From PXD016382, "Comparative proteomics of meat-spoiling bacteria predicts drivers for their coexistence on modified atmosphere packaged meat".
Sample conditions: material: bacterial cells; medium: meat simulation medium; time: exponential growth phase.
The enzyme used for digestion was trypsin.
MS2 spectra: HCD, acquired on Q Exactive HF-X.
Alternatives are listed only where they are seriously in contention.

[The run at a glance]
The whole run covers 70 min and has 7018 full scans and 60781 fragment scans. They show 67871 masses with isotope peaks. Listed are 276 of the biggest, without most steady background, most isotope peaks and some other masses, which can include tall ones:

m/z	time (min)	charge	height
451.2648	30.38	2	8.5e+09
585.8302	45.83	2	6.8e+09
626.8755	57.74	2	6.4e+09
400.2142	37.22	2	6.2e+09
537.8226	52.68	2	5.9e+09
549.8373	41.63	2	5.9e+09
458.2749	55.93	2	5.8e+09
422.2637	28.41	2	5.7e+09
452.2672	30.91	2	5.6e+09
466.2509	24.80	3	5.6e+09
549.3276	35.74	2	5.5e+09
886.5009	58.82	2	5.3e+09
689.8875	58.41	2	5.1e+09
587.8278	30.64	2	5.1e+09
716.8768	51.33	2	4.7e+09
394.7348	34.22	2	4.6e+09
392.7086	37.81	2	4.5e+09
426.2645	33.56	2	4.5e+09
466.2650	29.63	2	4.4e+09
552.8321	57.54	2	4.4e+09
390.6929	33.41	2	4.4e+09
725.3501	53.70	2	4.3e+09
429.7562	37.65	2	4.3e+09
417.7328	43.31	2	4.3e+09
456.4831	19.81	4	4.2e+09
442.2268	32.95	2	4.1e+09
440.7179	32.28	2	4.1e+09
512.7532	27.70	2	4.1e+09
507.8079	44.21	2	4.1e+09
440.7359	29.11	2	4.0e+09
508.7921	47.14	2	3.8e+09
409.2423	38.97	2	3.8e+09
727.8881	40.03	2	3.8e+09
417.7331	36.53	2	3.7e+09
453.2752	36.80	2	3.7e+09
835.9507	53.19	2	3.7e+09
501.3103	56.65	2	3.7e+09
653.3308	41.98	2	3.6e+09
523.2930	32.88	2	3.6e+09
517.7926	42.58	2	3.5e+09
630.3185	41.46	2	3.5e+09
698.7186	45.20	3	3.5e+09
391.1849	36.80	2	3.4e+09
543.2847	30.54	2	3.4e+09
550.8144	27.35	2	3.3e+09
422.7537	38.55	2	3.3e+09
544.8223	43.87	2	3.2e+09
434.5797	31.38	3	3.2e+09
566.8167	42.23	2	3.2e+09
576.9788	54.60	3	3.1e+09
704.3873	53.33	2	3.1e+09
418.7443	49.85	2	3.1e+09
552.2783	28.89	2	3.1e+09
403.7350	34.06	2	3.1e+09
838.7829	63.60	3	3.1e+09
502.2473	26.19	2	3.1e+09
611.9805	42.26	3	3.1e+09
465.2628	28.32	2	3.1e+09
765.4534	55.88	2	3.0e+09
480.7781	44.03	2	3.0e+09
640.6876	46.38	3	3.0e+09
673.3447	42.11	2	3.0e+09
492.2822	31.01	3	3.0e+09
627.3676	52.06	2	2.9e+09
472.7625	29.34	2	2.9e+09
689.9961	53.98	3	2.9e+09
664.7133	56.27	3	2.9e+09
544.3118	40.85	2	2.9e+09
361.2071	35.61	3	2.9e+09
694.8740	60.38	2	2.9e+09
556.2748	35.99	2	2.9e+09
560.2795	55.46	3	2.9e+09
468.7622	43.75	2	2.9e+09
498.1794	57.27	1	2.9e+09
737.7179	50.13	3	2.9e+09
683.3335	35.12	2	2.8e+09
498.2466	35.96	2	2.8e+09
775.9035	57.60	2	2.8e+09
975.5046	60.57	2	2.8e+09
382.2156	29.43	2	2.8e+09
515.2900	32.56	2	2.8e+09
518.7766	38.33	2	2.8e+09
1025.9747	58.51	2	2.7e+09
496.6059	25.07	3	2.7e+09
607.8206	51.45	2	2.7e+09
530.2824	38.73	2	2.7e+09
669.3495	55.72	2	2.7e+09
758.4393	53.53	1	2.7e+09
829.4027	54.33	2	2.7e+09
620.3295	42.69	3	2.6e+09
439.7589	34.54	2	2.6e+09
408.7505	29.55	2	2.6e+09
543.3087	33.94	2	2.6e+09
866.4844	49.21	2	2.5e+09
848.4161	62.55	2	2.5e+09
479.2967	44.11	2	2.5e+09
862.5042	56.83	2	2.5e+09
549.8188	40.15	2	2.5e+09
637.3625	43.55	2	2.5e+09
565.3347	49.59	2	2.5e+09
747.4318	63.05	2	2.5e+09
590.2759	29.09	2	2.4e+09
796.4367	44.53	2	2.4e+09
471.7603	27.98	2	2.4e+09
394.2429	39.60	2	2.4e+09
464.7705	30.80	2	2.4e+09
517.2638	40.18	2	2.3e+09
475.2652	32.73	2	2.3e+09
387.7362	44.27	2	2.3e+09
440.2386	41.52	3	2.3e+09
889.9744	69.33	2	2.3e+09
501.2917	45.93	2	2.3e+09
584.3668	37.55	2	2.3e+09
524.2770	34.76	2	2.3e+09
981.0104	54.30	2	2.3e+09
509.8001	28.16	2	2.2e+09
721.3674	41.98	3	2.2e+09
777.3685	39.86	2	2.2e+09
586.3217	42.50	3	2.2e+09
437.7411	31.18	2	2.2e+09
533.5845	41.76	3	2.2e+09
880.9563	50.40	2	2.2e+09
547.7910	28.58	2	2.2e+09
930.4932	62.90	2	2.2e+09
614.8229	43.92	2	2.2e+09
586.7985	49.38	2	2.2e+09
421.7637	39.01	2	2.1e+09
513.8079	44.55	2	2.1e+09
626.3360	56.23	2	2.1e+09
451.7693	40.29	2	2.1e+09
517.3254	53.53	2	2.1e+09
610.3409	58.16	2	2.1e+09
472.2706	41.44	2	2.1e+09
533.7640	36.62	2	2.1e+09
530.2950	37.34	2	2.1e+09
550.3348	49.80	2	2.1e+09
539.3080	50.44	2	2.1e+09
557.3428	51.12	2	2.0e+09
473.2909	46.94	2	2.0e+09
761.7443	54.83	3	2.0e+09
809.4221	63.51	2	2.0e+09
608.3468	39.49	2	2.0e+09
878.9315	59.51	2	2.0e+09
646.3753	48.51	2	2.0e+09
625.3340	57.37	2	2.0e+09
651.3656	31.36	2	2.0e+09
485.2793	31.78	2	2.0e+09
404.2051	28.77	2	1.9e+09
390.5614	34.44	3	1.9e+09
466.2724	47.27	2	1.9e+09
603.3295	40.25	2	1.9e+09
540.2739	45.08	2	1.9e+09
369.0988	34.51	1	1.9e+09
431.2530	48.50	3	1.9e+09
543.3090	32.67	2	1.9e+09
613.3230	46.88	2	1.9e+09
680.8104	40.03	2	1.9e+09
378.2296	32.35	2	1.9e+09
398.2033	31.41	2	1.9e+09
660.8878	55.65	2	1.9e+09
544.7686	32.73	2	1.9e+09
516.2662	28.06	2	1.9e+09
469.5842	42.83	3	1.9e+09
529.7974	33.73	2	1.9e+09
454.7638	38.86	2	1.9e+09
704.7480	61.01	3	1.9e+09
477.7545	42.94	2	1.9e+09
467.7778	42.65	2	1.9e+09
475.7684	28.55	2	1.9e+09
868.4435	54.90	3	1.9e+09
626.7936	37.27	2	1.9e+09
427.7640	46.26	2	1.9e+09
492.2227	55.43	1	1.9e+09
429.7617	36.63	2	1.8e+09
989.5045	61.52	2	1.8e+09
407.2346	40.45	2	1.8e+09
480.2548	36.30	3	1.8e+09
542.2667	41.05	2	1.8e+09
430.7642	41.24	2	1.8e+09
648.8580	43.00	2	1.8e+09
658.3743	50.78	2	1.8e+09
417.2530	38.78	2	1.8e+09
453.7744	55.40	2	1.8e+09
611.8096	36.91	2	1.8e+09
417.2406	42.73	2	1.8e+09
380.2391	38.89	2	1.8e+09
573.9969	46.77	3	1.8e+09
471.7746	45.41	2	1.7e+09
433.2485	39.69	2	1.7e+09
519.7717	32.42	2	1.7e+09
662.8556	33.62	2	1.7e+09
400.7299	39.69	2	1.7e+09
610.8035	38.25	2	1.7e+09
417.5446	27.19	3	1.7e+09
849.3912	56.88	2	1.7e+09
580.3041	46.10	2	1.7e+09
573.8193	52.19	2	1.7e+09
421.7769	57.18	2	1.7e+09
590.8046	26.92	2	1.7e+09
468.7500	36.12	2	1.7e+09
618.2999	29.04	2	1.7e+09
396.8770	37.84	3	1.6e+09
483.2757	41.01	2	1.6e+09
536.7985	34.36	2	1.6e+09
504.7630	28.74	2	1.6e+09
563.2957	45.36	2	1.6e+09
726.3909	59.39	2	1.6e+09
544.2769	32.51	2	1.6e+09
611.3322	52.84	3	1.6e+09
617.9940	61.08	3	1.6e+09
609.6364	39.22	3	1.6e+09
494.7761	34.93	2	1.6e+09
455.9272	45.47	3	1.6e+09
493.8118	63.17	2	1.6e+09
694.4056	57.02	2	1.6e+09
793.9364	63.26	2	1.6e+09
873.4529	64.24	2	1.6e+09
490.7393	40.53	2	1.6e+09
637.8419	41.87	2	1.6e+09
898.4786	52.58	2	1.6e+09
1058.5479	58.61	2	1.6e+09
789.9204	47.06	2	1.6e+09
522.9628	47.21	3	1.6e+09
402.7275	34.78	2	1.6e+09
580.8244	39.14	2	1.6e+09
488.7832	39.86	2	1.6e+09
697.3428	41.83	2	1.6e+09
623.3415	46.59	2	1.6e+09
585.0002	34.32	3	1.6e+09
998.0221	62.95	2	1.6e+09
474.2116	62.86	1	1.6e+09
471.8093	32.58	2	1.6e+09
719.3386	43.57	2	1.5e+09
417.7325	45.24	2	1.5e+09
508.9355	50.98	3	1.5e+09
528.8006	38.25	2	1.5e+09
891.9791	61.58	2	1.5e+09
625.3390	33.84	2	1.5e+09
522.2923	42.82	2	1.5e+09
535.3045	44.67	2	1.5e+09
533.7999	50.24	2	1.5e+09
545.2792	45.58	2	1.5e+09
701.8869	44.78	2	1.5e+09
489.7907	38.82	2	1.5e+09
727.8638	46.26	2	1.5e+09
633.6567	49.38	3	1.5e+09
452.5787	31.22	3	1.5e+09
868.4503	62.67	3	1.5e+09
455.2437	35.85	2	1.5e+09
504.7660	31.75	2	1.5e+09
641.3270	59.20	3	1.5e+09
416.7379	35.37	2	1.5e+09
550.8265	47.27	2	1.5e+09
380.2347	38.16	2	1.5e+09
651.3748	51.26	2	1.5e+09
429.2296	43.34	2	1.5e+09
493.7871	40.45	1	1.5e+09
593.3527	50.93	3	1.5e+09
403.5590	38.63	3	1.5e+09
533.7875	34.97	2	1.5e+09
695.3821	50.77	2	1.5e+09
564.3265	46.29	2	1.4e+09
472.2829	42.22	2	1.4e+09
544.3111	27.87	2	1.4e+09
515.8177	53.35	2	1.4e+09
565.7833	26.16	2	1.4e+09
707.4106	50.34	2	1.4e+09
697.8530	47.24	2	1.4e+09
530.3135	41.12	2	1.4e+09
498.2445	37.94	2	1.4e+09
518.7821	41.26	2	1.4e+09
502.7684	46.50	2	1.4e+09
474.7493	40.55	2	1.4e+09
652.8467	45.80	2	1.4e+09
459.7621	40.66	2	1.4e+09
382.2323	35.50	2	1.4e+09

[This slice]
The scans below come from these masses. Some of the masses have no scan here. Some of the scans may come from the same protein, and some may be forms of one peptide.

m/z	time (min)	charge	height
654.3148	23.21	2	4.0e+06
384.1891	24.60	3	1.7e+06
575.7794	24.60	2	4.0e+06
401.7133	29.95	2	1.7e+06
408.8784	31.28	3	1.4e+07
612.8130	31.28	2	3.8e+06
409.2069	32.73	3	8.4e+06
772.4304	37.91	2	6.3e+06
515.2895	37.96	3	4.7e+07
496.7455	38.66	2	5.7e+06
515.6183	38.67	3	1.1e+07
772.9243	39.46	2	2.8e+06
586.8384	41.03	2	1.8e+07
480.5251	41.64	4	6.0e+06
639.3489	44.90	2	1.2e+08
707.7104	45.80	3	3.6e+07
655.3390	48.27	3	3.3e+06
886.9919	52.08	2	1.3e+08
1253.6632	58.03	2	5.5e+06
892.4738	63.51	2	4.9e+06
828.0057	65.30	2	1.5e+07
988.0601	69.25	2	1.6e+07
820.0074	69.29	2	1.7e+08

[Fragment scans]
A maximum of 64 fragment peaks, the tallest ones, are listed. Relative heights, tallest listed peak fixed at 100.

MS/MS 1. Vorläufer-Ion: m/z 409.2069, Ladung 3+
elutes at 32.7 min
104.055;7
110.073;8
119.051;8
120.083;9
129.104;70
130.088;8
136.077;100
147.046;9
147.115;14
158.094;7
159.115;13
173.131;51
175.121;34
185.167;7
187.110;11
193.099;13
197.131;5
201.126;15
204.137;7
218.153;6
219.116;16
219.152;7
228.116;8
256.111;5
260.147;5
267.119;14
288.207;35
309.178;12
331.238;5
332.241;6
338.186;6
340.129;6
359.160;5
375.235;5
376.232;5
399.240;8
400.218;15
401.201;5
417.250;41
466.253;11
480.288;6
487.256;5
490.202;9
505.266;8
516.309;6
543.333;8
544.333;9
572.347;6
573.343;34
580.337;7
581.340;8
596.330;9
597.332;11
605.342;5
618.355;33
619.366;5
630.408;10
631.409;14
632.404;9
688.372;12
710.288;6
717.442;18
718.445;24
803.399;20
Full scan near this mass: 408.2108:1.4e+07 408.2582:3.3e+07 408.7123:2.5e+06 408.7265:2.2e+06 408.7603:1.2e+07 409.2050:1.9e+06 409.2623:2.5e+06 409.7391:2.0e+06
First choice: YMKDN(deam)GVEIR (confident)
Ions assigned:
| m/z | ion |
|---|---|
| 104.055 | Imm-M |
| 136.077 | Imm-Y |
| 158.094 | y1-17 |
| 175.121 | y1 |
| 267.119 | a2 |
| 288.207 | y2 |
| 359.160 | internal KDN(deam) |
| 399.240 | y3-18 |
| 417.250 | y3 |
| 466.253 | y8^2 |
| 490.202 | internal MKDN(deam) |
| 573.343 | y5 |
| 688.372 | y6 |
| 710.288 | b6 |
| 803.399 | y7 |

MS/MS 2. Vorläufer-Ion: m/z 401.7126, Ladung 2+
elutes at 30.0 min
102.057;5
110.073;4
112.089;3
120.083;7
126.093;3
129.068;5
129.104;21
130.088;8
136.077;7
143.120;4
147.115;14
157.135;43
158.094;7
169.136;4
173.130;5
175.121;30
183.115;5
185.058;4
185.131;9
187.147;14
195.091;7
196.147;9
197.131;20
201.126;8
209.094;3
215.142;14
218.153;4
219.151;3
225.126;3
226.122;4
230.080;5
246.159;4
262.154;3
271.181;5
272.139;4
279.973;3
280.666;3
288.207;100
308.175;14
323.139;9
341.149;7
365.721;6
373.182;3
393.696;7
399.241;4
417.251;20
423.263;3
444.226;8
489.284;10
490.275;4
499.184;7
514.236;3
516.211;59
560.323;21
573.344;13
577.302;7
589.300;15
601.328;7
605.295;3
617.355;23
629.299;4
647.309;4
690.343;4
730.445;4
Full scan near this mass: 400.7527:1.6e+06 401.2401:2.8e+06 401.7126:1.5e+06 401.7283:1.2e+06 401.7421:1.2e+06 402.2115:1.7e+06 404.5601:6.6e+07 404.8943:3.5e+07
Against scan 1, this peptide measures about 423.19 Da lighter. Recurring here: that scan's y1, y2, y3 and y5.
First choice: DNGVEIR (probable)
Ions assigned:
| m/z | ion |
|---|---|
| 102.057 | Imm-E |
| 112.089 | Imm-R-17 |
| 158.094 | y1-17 |
| 175.121 | y1 |
| 230.080 | b2 |
| 271.181 | y2-17 |
| 288.207 | y2 |
| 399.241 | y3-18 |
| 417.251 | y3 |
| 573.344 | y5 |

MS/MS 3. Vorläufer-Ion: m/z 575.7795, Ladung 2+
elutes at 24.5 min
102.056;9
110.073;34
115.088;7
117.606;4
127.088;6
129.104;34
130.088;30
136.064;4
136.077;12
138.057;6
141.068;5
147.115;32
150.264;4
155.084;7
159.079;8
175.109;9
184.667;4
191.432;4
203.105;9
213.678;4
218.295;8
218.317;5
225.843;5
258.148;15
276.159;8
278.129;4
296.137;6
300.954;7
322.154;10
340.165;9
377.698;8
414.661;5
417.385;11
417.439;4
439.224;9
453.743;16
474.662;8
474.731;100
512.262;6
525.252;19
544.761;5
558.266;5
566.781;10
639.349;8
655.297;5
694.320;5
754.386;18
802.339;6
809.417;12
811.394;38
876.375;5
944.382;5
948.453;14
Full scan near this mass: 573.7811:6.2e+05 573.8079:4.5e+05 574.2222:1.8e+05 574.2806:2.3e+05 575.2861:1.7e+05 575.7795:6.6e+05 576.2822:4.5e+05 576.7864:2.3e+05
First choice: TTHGDISYEK (confident)
Ions assigned:
| m/z | ion |
|---|---|
| 102.056 | Imm-E |
| 110.073 | Imm-H |
| 129.104 | y1-18 |
| 130.088 | y1-17 |
| 136.077 | Imm-Y |
| 147.115 | y1 |
| 175.109 | a2 |
| 203.105 | b2 |
| 258.148 | y2-18 |
| 276.159 | y2 |
| 278.129 | internal THG-18 |
| 296.137 | internal THG |
| 322.154 | b3-18 |
| 340.165 | b3 |
| 439.224 | y3 |
| 474.731 | y8^2 |
| 525.252 | y9^2 |
| 639.349 | y5 |
| 694.320 | b7-18 |
| 811.394 | y7 |
| 948.453 | y8 |

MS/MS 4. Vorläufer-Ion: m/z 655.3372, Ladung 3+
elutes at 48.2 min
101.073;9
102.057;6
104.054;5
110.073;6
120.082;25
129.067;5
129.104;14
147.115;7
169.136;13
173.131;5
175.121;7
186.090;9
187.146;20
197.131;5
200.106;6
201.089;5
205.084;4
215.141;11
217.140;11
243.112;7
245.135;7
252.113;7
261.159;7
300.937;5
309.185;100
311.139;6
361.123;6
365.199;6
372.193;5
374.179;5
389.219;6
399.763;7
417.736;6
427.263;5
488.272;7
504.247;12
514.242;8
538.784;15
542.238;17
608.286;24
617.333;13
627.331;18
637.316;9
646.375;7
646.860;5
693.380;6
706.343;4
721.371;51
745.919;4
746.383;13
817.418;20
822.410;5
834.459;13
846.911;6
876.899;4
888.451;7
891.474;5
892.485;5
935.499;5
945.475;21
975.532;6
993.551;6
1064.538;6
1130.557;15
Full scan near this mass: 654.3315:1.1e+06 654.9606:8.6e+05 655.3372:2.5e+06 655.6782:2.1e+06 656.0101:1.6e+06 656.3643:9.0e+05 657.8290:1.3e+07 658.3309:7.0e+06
First choice: NHIENIIGQGAAELDQNK (probable)
Ions assigned:
| m/z | ion |
|---|---|
| 101.073 | Imm-Q |
| 102.057 | Imm-E |
| 110.073 | Imm-H |
| 129.104 | y1-18 |
| 147.115 | y1 |
| 200.106 | internal GAA |
| 243.112 | internal GQG |
| 252.113 | b2 |
| 261.159 | y2 |
| 365.199 | b3 |
| 372.193 | y3-17 |
| 389.219 | y3 |
| 417.736 | b7^2 |
| 504.247 | y4 |
| 538.784 | b10^2 |
| 608.286 | b5 |
| 617.333 | y5 |
| 693.380 | a6 |
| 721.371 | b6 |
| 746.383 | y6 |
| 817.418 | y7 |
| 834.459 | b7 |
| 888.451 | y8 |
| 891.474 | b8 |
| 892.485 | b8 13C |
| 945.475 | y9 |
| 1130.557 | y11 |

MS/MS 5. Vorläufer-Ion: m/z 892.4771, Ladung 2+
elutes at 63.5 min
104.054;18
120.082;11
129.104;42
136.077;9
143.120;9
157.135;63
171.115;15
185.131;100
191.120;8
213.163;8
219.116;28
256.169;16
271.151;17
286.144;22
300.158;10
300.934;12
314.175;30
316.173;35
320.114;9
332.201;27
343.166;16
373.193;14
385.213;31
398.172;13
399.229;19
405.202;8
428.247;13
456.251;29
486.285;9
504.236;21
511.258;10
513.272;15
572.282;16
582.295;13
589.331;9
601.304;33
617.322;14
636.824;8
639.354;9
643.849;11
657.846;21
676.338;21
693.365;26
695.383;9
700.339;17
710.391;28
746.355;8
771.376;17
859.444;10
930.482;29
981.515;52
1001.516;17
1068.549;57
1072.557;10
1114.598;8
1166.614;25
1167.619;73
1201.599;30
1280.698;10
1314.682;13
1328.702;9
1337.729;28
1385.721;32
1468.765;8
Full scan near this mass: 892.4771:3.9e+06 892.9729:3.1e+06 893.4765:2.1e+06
First choice: ALMMGIVSPIAGAFYDK (confident)
Ions assigned:
| m/z | ion |
|---|---|
| 104.054 | Imm-M |
| 120.082 | Imm-F |
| 129.104 | y1-18 |
| 136.077 | Imm-Y |
| 143.120 | internal GI-28 |
| 157.135 | a2 |
| 171.115 | internal GI |
| 185.131 | b2 |
| 191.120 | internal AF-28 |
| 213.163 | internal IV |
| 219.116 | internal AF |
| 316.173 | b3 |
| 320.114 | internal MMG |
| 504.236 | b5 |
| 572.282 | y4 |
| 589.331 | a6 |
| 617.322 | b6 |
| 700.339 | y6 |
| 771.376 | y7 |
| 981.515 | y9 |
| 1068.549 | y10 |
| 1167.619 | y11 |
| 1280.698 | y12 |
| 1337.729 | y13 |
| 1468.765 | y14 |

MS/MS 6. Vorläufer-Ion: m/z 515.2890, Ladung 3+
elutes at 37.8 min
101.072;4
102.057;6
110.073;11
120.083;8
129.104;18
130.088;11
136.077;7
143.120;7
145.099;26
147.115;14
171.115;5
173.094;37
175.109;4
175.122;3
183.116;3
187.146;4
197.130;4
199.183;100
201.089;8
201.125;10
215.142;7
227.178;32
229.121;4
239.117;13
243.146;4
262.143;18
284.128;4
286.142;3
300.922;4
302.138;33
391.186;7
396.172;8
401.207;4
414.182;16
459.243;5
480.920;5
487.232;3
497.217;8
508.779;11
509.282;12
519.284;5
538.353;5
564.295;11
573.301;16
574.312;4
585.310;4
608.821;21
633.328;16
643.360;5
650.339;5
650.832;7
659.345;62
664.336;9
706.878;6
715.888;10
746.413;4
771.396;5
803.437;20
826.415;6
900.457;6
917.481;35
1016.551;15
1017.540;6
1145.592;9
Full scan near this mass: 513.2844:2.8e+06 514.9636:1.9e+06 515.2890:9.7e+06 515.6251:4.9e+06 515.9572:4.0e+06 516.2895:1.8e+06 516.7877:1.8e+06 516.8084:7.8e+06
First choice: LLTAEVNGINKEDK (confident)
Ions assigned:
| m/z | ion |
|---|---|
| 102.057 | Imm-E |
| 129.104 | y1-18 |
| 130.088 | y1-17 |
| 143.120 | internal GI-28 |
| 145.099 | internal TA-28 |
| 147.115 | y1 |
| 171.115 | internal GI |
| 173.094 | internal TA |
| 187.146 | internal LT-28 |
| 197.130 | internal LT-18 |
| 199.183 | a2 |
| 201.089 | internal AE |
| 201.125 | internal EV-28 |
| 215.142 | internal LT |
| 227.178 | b2 |
| 229.121 | internal EV |
| 243.146 | internal NK |
| 262.143 | y2 |
| 284.128 | internal TAE-18 |
| 302.138 | internal TAE |
| 391.186 | y3 |
| 401.207 | internal TAEV |
| 459.243 | y8^2 |
| 508.779 | y9^2 |
| 509.282 | precursor-18^3 |
| 519.284 | y4 |
| 564.295 | y10-18^2 |
| 573.301 | y10^2 |
| 608.821 | y11^2 |
| 633.328 | y5 |
| 650.339 | y12-18^2 |
| 650.832 | y12-17^2 |
| 659.345 | y12^2 |
| 706.878 | y13-18^2 |
| 715.888 | y13^2 |
| 746.413 | y6 |
| 803.437 | y7 |
| 900.457 | y8-17 |
| 917.481 | y8 |
| 1016.551 | y9 |
| 1145.592 | y10 |

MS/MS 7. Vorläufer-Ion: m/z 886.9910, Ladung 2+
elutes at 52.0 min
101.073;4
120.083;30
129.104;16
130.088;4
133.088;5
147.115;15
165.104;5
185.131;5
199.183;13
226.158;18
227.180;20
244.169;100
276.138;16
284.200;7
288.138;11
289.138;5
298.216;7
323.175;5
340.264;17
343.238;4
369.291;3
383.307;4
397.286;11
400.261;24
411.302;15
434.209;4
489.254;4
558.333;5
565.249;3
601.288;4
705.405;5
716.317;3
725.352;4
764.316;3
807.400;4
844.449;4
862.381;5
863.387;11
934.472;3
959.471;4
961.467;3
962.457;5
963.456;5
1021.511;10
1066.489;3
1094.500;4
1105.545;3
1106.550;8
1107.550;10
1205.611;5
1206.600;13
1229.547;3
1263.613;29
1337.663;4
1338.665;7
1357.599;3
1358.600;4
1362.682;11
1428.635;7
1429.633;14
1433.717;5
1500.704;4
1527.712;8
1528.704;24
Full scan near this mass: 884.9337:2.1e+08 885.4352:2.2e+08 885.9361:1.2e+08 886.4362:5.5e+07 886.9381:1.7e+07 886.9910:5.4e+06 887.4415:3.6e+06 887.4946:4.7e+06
First choice: LILAVGGQSNDFGTPGVK (confident)
Ions assigned:
| m/z | ion |
|---|---|
| 101.073 | Imm-Q |
| 120.083 | Imm-F |
| 129.104 | y1-18 |
| 130.088 | y1-17 |
| 147.115 | y1 |
| 199.183 | a2 |
| 227.180 | b2 |
| 284.200 | internal LAV |
| 298.216 | internal ILA |
| 340.264 | b3 |
| 383.307 | a4 |
| 397.286 | internal ILAV |
| 400.261 | y4 |
| 411.302 | b4 |
| 558.333 | y6 |
| 705.405 | y7 |
| 934.472 | y9 |
| 1021.511 | y10 |
| 1206.600 | y12 |
| 1263.613 | y13 |
| 1362.682 | y14 |
| 1433.717 | y15 |

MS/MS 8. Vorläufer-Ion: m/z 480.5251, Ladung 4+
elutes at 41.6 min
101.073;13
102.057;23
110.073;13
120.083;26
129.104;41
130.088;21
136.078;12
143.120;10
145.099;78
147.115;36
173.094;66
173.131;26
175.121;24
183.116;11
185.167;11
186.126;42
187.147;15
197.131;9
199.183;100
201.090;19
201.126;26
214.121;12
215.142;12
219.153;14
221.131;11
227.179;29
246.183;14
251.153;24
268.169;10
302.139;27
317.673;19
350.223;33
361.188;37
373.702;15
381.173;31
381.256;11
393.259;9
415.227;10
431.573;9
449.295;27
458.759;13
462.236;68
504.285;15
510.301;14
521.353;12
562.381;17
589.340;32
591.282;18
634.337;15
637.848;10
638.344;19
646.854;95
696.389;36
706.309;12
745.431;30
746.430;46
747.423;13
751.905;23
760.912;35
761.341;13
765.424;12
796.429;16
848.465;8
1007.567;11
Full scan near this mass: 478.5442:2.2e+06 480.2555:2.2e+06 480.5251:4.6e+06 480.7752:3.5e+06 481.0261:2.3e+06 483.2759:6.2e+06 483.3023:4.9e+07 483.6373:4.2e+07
Relative to scan 6, the neutral mass is about 375.23 Da heavier. Shared peaks include scan 6's b2 and y1. Moved by the same mass, divided by the ion's charge: that scan's y8^2 to 646.854 (y11^2 here), y9^2 to 696.389 (y12^2 here), y10^2 to 760.912 (y13^2 here), y11^2 to 796.429 (y14^2 here).
First choice: LLTAEVN(deam)GINKEDKFVK (confident)
Ions assigned:
| m/z | ion |
|---|---|
| 102.057 | Imm-E |
| 120.083 | Imm-F |
| 129.104 | y1-18 |
| 130.088 | y1-17 |
| 147.115 | y1 |
| 197.131 | y3^2 |
| 199.183 | a2 |
| 227.179 | b2 |
| 246.183 | y2 |
| 302.139 | internal TAE |
| 381.256 | b4-18 |
| 393.259 | y3 |
| 415.227 | internal LTAE |
| 431.573 | y11^3 |
| 504.285 | y8^2 |
| 510.301 | b5-18 |
| 521.353 | y4 |
| 589.340 | y10^2 |
| 637.848 | y11-18^2 |
| 638.344 | y11-17^2 |
| 646.854 | y11^2 |
| 696.389 | y12^2 |
| 751.905 | y13-18^2 |
| 760.912 | y13^2 |
| 765.424 | y6 |
| 796.429 | y14^2 |
| 1007.567 | y8 |

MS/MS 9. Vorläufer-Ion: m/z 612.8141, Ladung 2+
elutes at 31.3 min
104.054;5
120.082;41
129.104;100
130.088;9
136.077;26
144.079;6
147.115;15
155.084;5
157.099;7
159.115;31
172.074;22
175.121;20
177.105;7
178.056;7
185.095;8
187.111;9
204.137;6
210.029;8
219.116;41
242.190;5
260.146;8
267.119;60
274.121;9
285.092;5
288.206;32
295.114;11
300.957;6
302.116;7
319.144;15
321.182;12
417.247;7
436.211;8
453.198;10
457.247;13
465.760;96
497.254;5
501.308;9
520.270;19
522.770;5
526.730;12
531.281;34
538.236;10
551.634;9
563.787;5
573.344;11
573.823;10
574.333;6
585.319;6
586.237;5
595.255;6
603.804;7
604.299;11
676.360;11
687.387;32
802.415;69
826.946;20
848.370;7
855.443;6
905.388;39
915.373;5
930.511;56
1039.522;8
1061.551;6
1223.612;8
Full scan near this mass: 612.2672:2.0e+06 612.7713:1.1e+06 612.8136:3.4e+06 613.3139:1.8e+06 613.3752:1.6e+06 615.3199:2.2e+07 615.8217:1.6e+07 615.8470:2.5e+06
Relative to scan 1, the neutral mass is about 0.99 Da lighter. Recurring here: that scan's y1, y2, y3 and y5. Moved by the same mass, divided by the ion's charge: scan 1's y6 to 687.387, y7 to 802.415, y8^2 to 465.760.
First choice: YMKDNGVEIR (confident)
Ions assigned:
| m/z | ion |
|---|---|
| 104.054 | Imm-M |
| 129.104 | internal GV-28 |
| 136.077 | Imm-Y |
| 157.099 | internal GV |
| 175.121 | y1 |
| 260.146 | internal MK |
| 267.119 | a2 |
| 288.206 | y2 |
| 295.114 | b2 |
| 417.247 | y3 |
| 457.247 | y8-17^2 |
| 465.760 | y8^2 |
| 522.770 | y9-17^2 |
| 531.281 | y9^2 |
| 538.236 | b4 |
| 573.344 | y5 |
| 603.804 | precursor-18^2 |
| 604.299 | precursor-17^2 |
| 687.387 | y6 |
| 802.415 | y7 |
| 930.511 | y8 |
| 1061.551 | y9 |
Looks chimeric with: NGFGGHAM(ox)DSSK (2+), giving y1 147.115, b2 172.074, b3 319.144, y3 321.182, y4 436.211, y8 848.370, y9 905.388

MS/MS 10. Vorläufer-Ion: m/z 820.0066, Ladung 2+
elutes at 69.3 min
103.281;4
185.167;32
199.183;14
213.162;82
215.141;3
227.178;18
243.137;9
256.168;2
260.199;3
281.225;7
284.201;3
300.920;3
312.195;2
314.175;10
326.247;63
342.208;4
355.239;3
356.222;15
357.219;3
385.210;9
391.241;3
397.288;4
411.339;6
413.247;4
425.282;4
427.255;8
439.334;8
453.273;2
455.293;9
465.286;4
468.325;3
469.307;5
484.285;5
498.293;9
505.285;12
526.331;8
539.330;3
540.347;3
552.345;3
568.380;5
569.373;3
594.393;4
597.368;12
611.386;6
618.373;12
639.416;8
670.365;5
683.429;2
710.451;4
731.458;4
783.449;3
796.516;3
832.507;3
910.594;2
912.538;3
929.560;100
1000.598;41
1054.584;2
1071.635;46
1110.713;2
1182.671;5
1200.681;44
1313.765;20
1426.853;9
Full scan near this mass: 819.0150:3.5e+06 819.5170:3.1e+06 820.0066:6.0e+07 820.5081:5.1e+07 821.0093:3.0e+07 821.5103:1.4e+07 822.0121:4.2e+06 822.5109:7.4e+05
First choice: LVLLEAAPTILNMLK (confident)
Ions assigned:
| m/z | ion |
|---|---|
| 185.167 | a2 |
| 199.183 | internal LL-28 |
| 213.162 | b2 |
| 215.141 | internal TI |
| 227.178 | internal LL |
| 243.137 | internal LE |
| 260.199 | y2 |
| 312.195 | internal PTI |
| 314.175 | internal LEA |
| 326.247 | b3 |
| 356.222 | internal LLE |
| 385.210 | internal LEAA |
| 391.241 | y3 |
| 411.339 | a4 |
| 425.282 | internal PTIL |
| 439.334 | b4 |
| 455.293 | internal VLLE |
| 465.286 | y8^2 |
| 505.285 | y4 |
| 568.380 | b5 |
| 618.373 | y5 |
| 639.416 | b6 |
| 670.365 | internal PTILNM |
| 710.451 | b7 |
| 731.458 | y6 |
| 832.507 | y7 |
| 912.538 | y8-17 |
| 929.560 | y8 |
| 1000.598 | y9 |
| 1071.635 | y10 |
| 1182.671 | y11-18 |
| 1200.681 | y11 |
| 1313.765 | y12 |
| 1426.853 | y13 |

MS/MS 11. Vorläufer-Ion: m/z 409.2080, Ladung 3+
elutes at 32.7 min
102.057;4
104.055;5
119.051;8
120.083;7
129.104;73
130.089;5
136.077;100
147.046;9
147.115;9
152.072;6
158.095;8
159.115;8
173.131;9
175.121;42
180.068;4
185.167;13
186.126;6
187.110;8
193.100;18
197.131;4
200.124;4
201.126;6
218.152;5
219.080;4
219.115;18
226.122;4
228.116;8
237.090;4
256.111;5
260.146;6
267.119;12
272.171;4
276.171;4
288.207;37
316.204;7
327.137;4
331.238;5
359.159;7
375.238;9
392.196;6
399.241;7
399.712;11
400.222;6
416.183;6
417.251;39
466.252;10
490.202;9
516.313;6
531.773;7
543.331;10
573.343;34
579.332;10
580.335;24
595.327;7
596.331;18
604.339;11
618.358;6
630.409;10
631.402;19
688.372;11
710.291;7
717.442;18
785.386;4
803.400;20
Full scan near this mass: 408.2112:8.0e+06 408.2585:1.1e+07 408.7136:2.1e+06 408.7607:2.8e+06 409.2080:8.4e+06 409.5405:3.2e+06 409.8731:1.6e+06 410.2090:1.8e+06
The same precursor as scan 1 and at about the same time. The peaks in common include scan 1's b6, y1, y2, y3, y5, y6, y7 and y8^2.
First choice: YMKDN(deam)GVEIR (confident)
Ions assigned:
| m/z | ion |
|---|---|
| 102.057 | Imm-E |
| 104.055 | Imm-M |
| 136.077 | Imm-Y |
| 158.095 | y1-17 |
| 175.121 | y1 |
| 200.124 | y3-18^2 |
| 260.146 | internal MK |
| 267.119 | a2 |
| 288.207 | y2 |
| 327.137 | b5^2 |
| 359.159 | internal KDN(deam) |
| 399.241 | y3-18 |
| 400.222 | y3-17 |
| 416.183 | internal KDN(deam)G |
| 417.251 | y3 |
| 466.252 | y8^2 |
| 490.202 | internal MKDN(deam) |
| 531.773 | y9^2 |
| 573.343 | y5 |
| 688.372 | y6 |
| 710.291 | b6 |
| 785.386 | y7-18 |
| 803.400 | y7 |

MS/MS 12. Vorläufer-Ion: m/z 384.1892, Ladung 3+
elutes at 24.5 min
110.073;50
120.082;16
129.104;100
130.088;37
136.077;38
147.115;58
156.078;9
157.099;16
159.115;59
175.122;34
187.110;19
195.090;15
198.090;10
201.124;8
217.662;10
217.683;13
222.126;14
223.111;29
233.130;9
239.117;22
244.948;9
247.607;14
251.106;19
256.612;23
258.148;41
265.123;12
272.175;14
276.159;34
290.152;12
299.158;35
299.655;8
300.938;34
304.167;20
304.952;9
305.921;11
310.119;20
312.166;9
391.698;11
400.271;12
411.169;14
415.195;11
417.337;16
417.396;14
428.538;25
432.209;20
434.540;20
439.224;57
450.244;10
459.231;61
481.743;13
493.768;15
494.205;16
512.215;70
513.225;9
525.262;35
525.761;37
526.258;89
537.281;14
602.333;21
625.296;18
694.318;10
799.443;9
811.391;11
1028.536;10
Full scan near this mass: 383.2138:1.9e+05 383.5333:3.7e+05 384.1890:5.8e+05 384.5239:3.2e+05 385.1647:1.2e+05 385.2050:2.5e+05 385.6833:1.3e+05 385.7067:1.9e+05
Same neutral mass as scan 3, at another charge and at about the same time. The peaks in common include that scan's y1, y2, y3, y7 and y9^2.
First choice: TTHGDISYEK (confident)
Ions assigned:
| m/z | ion |
|---|---|
| 110.073 | Imm-H |
| 129.104 | y1-18 |
| 130.088 | y1-17 |
| 136.077 | Imm-Y |
| 147.115 | y1 |
| 247.607 | b5-18^2 |
| 256.612 | b5^2 |
| 258.148 | y2-18 |
| 276.159 | y2 |
| 310.119 | internal HGD |
| 312.166 | a3 |
| 411.169 | internal THGD |
| 439.224 | y3 |
| 494.205 | b5-18 |
| 512.215 | b5 |
| 525.262 | y9^2 |
| 525.761 | y9^2 13C |
| 526.258 | y4 |
| 625.296 | b6 |
| 694.318 | b7-18 |
| 811.391 | y7 |

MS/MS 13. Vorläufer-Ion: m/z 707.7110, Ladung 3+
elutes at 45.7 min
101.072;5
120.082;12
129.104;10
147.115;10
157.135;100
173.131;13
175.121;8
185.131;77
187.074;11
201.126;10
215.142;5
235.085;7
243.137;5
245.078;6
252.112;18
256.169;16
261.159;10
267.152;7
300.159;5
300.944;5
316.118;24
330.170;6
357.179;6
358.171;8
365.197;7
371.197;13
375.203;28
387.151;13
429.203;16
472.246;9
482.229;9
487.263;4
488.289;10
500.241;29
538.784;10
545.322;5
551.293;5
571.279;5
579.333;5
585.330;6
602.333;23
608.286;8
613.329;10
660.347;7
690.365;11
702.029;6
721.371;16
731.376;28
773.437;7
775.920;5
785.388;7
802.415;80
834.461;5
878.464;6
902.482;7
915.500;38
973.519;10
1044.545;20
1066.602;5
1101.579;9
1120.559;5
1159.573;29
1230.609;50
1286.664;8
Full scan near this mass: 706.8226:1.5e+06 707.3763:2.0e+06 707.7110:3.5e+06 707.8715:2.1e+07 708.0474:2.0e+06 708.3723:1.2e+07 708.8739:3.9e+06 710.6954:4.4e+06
First choice: NHIENIIGQGAAELDQNKR via the M+1 peak (confident)
Ions assigned:
| m/z | ion |
|---|---|
| 101.072 | Imm-Q |
| 175.121 | y1 |
| 235.085 | b2-17 |
| 252.112 | b2 |
| 365.197 | b3 |
| 487.263 | y8^2 |
| 538.784 | b10^2 |
| 545.322 | y4 |
| 551.293 | y10^2 |
| 608.286 | b5 |
| 660.347 | y5 |
| 721.371 | b6 |
| 773.437 | y6 |
| 834.461 | b7 |
| 878.464 | y16^2 |
| 902.482 | y7 |
| 973.519 | y8 |
| 1101.579 | y10 |
| 1286.664 | y12 |

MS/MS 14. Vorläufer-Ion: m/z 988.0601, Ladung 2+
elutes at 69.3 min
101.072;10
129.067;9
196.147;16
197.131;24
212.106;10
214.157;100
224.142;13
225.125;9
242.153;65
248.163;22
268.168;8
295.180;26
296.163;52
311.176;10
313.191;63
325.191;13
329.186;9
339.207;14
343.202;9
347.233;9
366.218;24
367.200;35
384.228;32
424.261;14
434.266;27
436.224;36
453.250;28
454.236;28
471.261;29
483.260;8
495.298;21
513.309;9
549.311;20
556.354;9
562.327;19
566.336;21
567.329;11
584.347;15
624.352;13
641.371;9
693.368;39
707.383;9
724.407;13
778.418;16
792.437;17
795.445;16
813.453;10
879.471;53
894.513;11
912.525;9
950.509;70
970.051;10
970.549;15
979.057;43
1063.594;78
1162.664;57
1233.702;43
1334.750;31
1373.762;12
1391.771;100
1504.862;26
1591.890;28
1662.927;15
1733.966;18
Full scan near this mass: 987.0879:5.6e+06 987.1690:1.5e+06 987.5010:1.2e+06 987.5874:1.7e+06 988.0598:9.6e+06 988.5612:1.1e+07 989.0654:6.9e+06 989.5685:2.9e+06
First choice: QIAASLGTAVLASVMQSVTK (confident)
Ions assigned:
| m/z | ion |
|---|---|
| 101.072 | a1 |
| 214.157 | a2 |
| 224.142 | b2-18 |
| 225.125 | b2-17 |
| 242.153 | b2 |
| 248.163 | y2 |
| 295.180 | b3-18 |
| 296.163 | b3-17 |
| 313.191 | b3 |
| 329.186 | internal ASLG |
| 343.202 | internal IAAS |
| 347.233 | y3 |
| 366.218 | b4-18 |
| 367.200 | b4-17 |
| 384.228 | b4 |
| 434.266 | y4 |
| 453.250 | b5-18 |
| 454.236 | b5-17 |
| 471.261 | b5 |
| 556.354 | a6 |
| 562.327 | y5 |
| 566.336 | b6-18 |
| 584.347 | b6 |
| 641.371 | b7 |
| 693.368 | y6 |
| 724.407 | b8-18 |
| 792.437 | y7 |
| 795.445 | b9-18 |
| 813.453 | b9 |
| 879.471 | y8 |
| 894.513 | b10-18 |
| 912.525 | b10 |
| 950.509 | y9 |
| 979.057 | precursor-18^2 |
| 1063.594 | y10 |
| 1162.664 | y11 |
| 1233.702 | y12 |
| 1334.750 | y13 |
| 1373.762 | y14-18 |
| 1391.771 | y14 |
| 1504.862 | y15 |
| 1591.890 | y16 |
| 1662.927 | y17 |
| 1733.966 | y18 |

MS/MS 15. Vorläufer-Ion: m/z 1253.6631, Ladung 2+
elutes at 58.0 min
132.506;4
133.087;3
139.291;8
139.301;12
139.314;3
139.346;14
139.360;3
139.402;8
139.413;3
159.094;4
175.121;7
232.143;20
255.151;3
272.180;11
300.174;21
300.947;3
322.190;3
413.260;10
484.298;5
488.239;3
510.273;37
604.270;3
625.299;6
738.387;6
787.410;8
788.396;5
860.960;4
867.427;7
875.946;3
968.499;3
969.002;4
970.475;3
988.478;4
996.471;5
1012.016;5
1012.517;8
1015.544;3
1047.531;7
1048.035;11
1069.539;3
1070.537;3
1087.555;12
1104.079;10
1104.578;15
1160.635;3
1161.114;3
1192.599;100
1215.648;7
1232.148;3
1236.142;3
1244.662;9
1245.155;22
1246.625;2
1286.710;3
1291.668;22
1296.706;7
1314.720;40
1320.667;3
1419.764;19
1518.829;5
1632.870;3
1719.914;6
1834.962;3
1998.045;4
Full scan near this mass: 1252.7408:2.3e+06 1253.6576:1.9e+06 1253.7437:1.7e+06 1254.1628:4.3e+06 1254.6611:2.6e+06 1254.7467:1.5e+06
First choice: no reliable match

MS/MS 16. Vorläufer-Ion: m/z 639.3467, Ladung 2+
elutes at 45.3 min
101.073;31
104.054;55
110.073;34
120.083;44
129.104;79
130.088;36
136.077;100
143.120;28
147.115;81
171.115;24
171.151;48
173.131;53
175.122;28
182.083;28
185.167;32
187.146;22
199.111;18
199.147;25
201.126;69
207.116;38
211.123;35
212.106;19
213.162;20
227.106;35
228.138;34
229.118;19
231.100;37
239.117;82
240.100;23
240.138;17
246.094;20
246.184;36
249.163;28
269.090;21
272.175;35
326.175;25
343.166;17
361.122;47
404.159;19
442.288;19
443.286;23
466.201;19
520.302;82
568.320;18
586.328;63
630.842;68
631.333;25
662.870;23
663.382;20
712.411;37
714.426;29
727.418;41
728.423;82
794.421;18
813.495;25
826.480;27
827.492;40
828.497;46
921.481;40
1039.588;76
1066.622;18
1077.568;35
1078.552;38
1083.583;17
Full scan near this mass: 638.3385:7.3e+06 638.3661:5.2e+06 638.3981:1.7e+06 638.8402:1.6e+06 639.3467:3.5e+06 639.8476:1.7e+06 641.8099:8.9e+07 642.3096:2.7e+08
First choice: VTGVDENGVIFK (probable)
Ions assigned:
| m/z | ion |
|---|---|
| 120.083 | Imm-F |
| 129.104 | y1-18 |
| 130.088 | y1-17 |
| 147.115 | y1 |
| 173.131 | a2 |
| 201.126 | b2 |
| 240.138 | b3-18 |
| 921.481 | y8 |
| 1077.568 | y10 |

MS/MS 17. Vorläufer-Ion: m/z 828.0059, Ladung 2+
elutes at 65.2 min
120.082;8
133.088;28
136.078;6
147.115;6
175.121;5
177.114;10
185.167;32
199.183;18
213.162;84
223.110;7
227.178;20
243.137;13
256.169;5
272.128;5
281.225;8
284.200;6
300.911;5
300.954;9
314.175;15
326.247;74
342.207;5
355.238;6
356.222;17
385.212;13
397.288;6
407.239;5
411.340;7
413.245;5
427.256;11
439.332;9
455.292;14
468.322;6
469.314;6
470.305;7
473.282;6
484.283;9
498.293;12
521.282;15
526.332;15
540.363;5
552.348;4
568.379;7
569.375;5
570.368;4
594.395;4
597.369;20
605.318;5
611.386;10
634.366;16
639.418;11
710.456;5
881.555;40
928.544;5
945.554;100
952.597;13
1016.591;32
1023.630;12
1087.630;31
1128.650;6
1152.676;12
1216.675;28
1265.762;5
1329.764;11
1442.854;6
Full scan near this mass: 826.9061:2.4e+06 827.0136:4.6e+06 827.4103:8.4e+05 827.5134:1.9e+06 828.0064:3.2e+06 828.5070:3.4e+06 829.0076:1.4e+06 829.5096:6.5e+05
Compared with scan 10, this peptide measures about 16.00 Da heavier. Recurring here: that scan's b2, b3, b4, b5, b6 and b7. Moved by the same mass, divided by the ion's charge: scan 10's y3 to 407.239, y4 to 521.282, y5 to 634.366, y8 to 945.554, y8^2 to 473.282.
First choice: LVLLEAAPTILNM(ox)LK (confident)
Ions assigned:
| m/z | ion |
|---|---|
| 147.115 | y1 |
| 185.167 | a2 |
| 199.183 | internal LL-28 |
| 213.162 | b2 |
| 227.178 | internal LL |
| 243.137 | internal LE |
| 272.128 | internal EAA |
| 314.175 | internal LEA |
| 326.247 | b3 |
| 356.222 | internal LLE |
| 385.212 | internal LEAA |
| 407.239 | y3 |
| 411.340 | a4 |
| 439.332 | b4 |
| 455.292 | internal VLLE |
| 473.282 | y8^2 |
| 521.282 | y4 |
| 568.379 | b5 |
| 570.368 | y5-64 |
| 634.366 | y5 |
| 639.418 | b6 |
| 710.456 | b7 |
| 881.555 | y8-64 |
| 945.554 | y8 |
| 952.597 | y9-64 |
| 1016.591 | y9 |
| 1023.630 | y10-64 |
| 1087.630 | y10 |
| 1152.676 | y11-64 |
| 1216.675 | y11 |
| 1265.762 | y12-64 |
| 1329.764 | y12 |
| 1442.854 | y13 |

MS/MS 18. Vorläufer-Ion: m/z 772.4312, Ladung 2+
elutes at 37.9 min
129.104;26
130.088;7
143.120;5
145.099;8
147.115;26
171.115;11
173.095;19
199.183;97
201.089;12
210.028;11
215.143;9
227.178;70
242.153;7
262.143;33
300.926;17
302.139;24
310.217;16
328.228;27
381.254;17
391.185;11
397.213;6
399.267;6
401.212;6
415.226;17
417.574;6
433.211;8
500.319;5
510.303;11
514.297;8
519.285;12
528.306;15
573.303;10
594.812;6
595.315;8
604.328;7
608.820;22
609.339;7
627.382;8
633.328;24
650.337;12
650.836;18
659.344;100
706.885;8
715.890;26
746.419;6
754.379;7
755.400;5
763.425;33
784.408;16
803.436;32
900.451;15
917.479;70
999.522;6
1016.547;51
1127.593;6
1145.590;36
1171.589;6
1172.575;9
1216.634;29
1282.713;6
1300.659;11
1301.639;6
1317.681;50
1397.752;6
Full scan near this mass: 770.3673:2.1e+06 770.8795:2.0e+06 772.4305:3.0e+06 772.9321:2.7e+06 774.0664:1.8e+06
Same neutral mass as scan 6, at another charge and at about the same time. Recurring here: that scan's y7, y8, y9, y10, y10^2, y11^2, y12^2 and y13^2.
First choice: LLTAEVNGINKEDK (confident)
Ions assigned:
| m/z | ion |
|---|---|
| 129.104 | y1-18 |
| 130.088 | y1-17 |
| 143.120 | internal GI-28 |
| 145.099 | internal TA-28 |
| 147.115 | y1 |
| 171.115 | internal GI |
| 173.095 | internal TA |
| 199.183 | a2 |
| 201.089 | internal AE |
| 215.143 | internal LT |
| 227.178 | b2 |
| 262.143 | y2 |
| 302.139 | internal TAE |
| 310.217 | b3-18 |
| 328.228 | b3 |
| 381.254 | b4-18 |
| 391.185 | y3 |
| 399.267 | b4 |
| 415.226 | internal LTAE |
| 510.303 | b5-18 |
| 519.285 | y4 |
| 528.306 | b5 |
| 573.303 | y10^2 |
| 608.820 | y11^2 |
| 627.382 | b6 |
| 633.328 | y5 |
| 650.337 | y12-18^2 |
| 650.836 | y12-17^2 |
| 659.344 | y12^2 |
| 706.885 | y13-18^2 |
| 715.890 | y13^2 |
| 746.419 | y6 |
| 763.425 | precursor-18^2 |
| 803.436 | y7 |
| 900.451 | y8-17 |
| 917.479 | y8 |
| 999.522 | y9-17 |
| 1016.547 | y9 |
| 1127.593 | y10-18 |
| 1145.590 | y10 |
| 1216.634 | y11 |
| 1282.713 | b12 |
| 1300.659 | y12-17 |
| 1317.681 | y12 |
| 1397.752 | b13 |

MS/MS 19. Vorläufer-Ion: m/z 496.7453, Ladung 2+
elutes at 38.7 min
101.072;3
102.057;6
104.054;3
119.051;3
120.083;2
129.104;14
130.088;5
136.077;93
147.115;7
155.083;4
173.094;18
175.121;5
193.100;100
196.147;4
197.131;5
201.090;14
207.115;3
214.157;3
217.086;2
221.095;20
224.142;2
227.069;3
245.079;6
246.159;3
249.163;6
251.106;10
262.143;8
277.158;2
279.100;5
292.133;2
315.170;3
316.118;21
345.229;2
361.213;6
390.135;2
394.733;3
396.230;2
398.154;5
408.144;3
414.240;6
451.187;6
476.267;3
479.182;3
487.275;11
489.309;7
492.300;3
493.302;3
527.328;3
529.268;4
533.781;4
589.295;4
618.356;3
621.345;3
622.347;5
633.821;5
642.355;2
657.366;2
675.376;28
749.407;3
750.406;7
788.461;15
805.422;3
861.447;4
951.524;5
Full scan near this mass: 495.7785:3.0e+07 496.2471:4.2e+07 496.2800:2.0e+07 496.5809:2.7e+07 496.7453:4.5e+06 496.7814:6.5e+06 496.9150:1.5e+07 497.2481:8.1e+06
First choice: none found

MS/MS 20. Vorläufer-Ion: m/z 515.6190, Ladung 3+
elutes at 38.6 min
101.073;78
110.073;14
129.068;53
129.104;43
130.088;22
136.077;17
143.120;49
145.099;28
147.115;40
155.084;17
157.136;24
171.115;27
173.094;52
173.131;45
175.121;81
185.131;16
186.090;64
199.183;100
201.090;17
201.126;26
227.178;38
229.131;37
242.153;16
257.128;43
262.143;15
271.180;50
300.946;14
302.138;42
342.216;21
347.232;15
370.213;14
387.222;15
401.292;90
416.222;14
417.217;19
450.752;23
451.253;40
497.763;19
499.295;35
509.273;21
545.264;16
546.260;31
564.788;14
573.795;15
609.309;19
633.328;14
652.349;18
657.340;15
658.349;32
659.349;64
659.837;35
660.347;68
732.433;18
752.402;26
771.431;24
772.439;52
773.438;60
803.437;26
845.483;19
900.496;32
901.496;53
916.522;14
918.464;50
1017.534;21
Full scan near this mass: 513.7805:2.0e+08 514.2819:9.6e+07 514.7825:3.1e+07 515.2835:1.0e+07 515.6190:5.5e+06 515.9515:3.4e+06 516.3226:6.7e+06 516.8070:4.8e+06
Compared with scan 18, the neutral mass is about 0.99 Da heavier. Recurring here: that scan's b2, y1, y2, y5 and y7. Moved by the same mass, divided by the ion's charge: scan 18's y8 to 918.464, y9 to 1017.534, y10^2 to 573.795, y11^2 to 609.309, y12^2 to 659.837.
First choice: LLTAEVN(deam)GINKEDK (confident)
Ions assigned:
| m/z | ion |
|---|---|
| 129.104 | y1-18 |
| 130.088 | y1-17 |
| 147.115 | y1 |
| 199.183 | a2 |
| 227.178 | b2 |
| 262.143 | y2 |
| 302.138 | internal TAE |
| 509.273 | y9^2 |
| 564.788 | y10-18^2 |
| 573.795 | y10^2 |
| 609.309 | y11^2 |
| 633.328 | y5 |
| 659.837 | y12^2 |
| 803.437 | y7 |
| 918.464 | y8 |
| 1017.534 | y9 |

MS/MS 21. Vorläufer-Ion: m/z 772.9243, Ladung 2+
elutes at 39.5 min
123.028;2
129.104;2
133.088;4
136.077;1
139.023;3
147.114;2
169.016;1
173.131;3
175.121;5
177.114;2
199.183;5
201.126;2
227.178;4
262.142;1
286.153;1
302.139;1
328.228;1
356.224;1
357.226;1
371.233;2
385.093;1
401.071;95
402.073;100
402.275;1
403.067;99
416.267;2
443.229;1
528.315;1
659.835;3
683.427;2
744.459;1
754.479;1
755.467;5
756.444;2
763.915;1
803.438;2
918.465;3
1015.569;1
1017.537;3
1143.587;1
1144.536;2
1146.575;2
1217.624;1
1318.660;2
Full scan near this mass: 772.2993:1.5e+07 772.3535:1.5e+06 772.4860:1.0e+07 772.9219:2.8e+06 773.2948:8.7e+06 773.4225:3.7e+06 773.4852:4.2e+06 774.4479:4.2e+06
Same neutral mass as scan 20, in a different charge state. The peaks in common include that scan's b2, y1, y2, y7, y8, y9 and y12^2.
First choice: LLTAEVN(deam)GINKEDK (probable)
Ions assigned:
| m/z | ion |
|---|---|
| 129.104 | y1-18 |
| 147.114 | y1 |
| 199.183 | a2 |
| 227.178 | b2 |
| 262.142 | y2 |
| 328.228 | b3 |
| 528.315 | b5 |
| 659.835 | y12^2 |
| 763.915 | precursor-18^2 |
| 803.438 | y7 |
| 918.465 | y8 |
| 1017.537 | y9 |
| 1146.575 | y10 |
| 1217.624 | y11 |
| 1318.660 | y12 |

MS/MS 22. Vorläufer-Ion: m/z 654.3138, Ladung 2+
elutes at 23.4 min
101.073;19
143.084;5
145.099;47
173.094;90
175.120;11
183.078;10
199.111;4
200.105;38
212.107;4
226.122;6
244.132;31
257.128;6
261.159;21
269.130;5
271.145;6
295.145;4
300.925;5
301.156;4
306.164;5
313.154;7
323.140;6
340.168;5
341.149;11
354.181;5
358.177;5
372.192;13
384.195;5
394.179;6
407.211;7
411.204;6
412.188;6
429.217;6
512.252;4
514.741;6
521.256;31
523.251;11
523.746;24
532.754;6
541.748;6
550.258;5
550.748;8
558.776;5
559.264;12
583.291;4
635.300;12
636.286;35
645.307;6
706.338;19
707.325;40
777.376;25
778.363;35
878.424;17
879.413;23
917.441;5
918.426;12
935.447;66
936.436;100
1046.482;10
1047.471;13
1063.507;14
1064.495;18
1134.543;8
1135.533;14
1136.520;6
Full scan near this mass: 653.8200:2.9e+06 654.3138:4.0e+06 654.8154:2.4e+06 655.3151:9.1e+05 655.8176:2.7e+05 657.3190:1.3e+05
First choice: TAAQGTAAN(deam)NTMR (probable)
Ions assigned:
| m/z | ion |
|---|---|
| 101.073 | Imm-Q |
| 143.084 | internal AA |
| 145.099 | a2 |
| 173.094 | b2 |
| 175.120 | y1 |
| 200.105 | internal AQ |
| 226.122 | b3-18 |
| 244.132 | b3 |
| 257.128 | internal AQG |
| 271.145 | internal AAQ |
| 301.156 | internal GTAA |
| 306.164 | y2 |
| 354.181 | b4-18 |
| 358.177 | internal AQGT |
| 372.192 | b4 |
| 407.211 | y3 |
| 411.204 | b5-18 |
| 412.188 | b5-17 |
| 429.217 | b5 |
| 512.252 | b6-18 |
| 521.256 | y4 |
| 523.746 | y10-18^2 |
| 532.754 | y10^2 |
| 559.264 | y11-18^2 |
| 583.291 | b7-18 |
| 636.286 | y5 |
| 645.307 | precursor-18^2 |
| 707.325 | y6 |
| 778.363 | y7 |
| 879.413 | y8 |
| 918.426 | y9-18 |
| 936.436 | y9 |
| 1046.482 | y10-18 |
| 1047.471 | y10-17 |
| 1064.495 | y10 |
| 1135.533 | y11 |

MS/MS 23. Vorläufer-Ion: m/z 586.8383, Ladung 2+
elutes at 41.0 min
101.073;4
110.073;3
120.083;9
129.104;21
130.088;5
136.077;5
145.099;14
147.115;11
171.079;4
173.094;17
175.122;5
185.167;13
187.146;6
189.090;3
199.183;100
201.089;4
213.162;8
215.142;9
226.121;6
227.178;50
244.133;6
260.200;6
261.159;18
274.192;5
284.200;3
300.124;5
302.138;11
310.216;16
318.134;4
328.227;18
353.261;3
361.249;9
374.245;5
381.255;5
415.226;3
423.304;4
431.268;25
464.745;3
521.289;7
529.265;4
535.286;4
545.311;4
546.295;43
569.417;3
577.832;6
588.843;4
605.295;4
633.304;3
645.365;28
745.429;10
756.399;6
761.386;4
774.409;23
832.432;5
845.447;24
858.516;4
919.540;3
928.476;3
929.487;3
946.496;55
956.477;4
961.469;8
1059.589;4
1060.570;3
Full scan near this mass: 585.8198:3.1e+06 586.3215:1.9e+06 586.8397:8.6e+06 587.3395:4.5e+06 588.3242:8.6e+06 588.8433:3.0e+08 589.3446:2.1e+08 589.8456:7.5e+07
Against scan 21, the neutral mass is about 372.17 Da lighter. Shared peaks include scan 21's b2, b3 and y1. Moved by the same mass: scan 21's y7 to 431.268 (y4 here), y8 to 546.295 (y5 here), y9 to 645.365 (y6 here), y10 to 774.409 (y7 here), y11 to 845.447 (y8 here).
First choice: LLTAEVN(deam)GINK (confident)
Ions assigned:
| m/z | ion |
|---|---|
| 129.104 | y1-18 |
| 130.088 | y1-17 |
| 145.099 | internal TA-28 |
| 147.115 | y1 |
| 173.094 | internal TA |
| 187.146 | internal LT-28 |
| 199.183 | a2 |
| 201.089 | internal AE |
| 215.142 | internal LT |
| 227.178 | b2 |
| 244.133 | y2-17 |
| 261.159 | y2 |
| 302.138 | internal TAE |
| 310.216 | b3-18 |
| 328.227 | b3 |
| 374.245 | y3 |
| 381.255 | b4-18 |
| 415.226 | internal LTAE |
| 431.268 | y4 |
| 464.745 | y9-18^2 |
| 521.289 | y10-18^2 |
| 529.265 | y5-17 |
| 546.295 | y5 |
| 577.832 | precursor-18^2 |
| 645.365 | y6 |
| 756.399 | y7-18 |
| 774.409 | y7 |
| 845.447 | y8 |
| 946.496 | y9 |
| 1059.589 | y10 |

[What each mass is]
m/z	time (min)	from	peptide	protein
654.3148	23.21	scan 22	TAAQGTAAN(deam)NTMR	Multidrug efflux MFS transporter (A0AB35G0D0)
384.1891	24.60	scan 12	TTHGDISYEK	NADH:ubiquinone reductase (non-electrogenic) (A0AB35G001)
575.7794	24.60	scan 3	TTHGDISYEK	NADH:ubiquinone reductase (non-electrogenic) (A0AB35G001)
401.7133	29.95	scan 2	DNGVEIR	NADH:ubiquinone reductase (non-electrogenic) (A0AB35G001)
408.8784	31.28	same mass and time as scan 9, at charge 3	YMKDNGVEIR	NADH:ubiquinone reductase (non-electrogenic) (A0AB35G001)
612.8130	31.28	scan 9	YMKDNGVEIR	NADH:ubiquinone reductase (non-electrogenic) (A0AB35G001)
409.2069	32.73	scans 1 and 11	YMKDN(deam)GVEIR	NADH:ubiquinone reductase (non-electrogenic) (A0AB35G001)
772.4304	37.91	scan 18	LLTAEVNGINKEDK	NADH:ubiquinone reductase (non-electrogenic) (A0AB35G001)
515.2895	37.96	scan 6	LLTAEVNGINKEDK	NADH:ubiquinone reductase (non-electrogenic) (A0AB35G001)
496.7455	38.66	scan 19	no label	-
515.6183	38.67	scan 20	LLTAEVN(deam)GINKEDK	NADH:ubiquinone reductase (non-electrogenic) (A0AB35G001)
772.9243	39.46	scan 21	LLTAEVN(deam)GINKEDK	NADH:ubiquinone reductase (non-electrogenic) (A0AB35G001)
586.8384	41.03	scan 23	LLTAEVN(deam)GINK	NADH:ubiquinone reductase (non-electrogenic) (A0AB35G001)
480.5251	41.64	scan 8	LLTAEVN(deam)GINKEDKFVK	NADH:ubiquinone reductase (non-electrogenic) (A0AB35G001)
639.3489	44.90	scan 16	VTGVDENGVIFK	NADH:ubiquinone reductase (non-electrogenic) (A0AB35G001)
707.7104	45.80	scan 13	NHIENIIGQGAAELDQNKR via the M+1 peak	NADH:ubiquinone reductase (non-electrogenic) (A0AB35G001)
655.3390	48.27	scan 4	NHIENIIGQGAAELDQNK	NADH:ubiquinone reductase (non-electrogenic) (A0AB35G001)
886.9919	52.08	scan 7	LILAVGGQSNDFGTPGVK	NADH:ubiquinone reductase (non-electrogenic) (A0AB35G001)
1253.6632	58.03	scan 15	no label	-
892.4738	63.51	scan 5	ALMMGIVSPIAGAFYDK	Multidrug efflux MFS transporter (A0AB35G0D0)
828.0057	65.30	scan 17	LVLLEAAPTILNM(ox)LK	NADH:ubiquinone reductase (non-electrogenic) (A0AB35G001)
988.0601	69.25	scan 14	QIAASLGTAVLASVMQSVTK	Multidrug efflux MFS transporter (A0AB35G0D0)
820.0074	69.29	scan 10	LVLLEAAPTILNMLK	NADH:ubiquinone reductase (non-electrogenic) (A0AB35G001)

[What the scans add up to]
- Scans 1, 2, 3, 4, 6, 7, 8, 9, 10, 11, 12, 13, 16, 17, 18, 20, 21 and 23: 11 peptides of NADH:ubiquinone reductase (non-electrogenic) (KII88_06460, A0AB35G001). These scans cover residues 78-122, 139-157, 199-213, 224-233 and 238-249 of its 556 residues.
- Scans 5, 14 and 22: 3 peptides of Multidrug efflux MFS transporter (KII88_06715, A0AB35G0D0). These scans cover residues 327-343 and 406-438 of its 500 residues.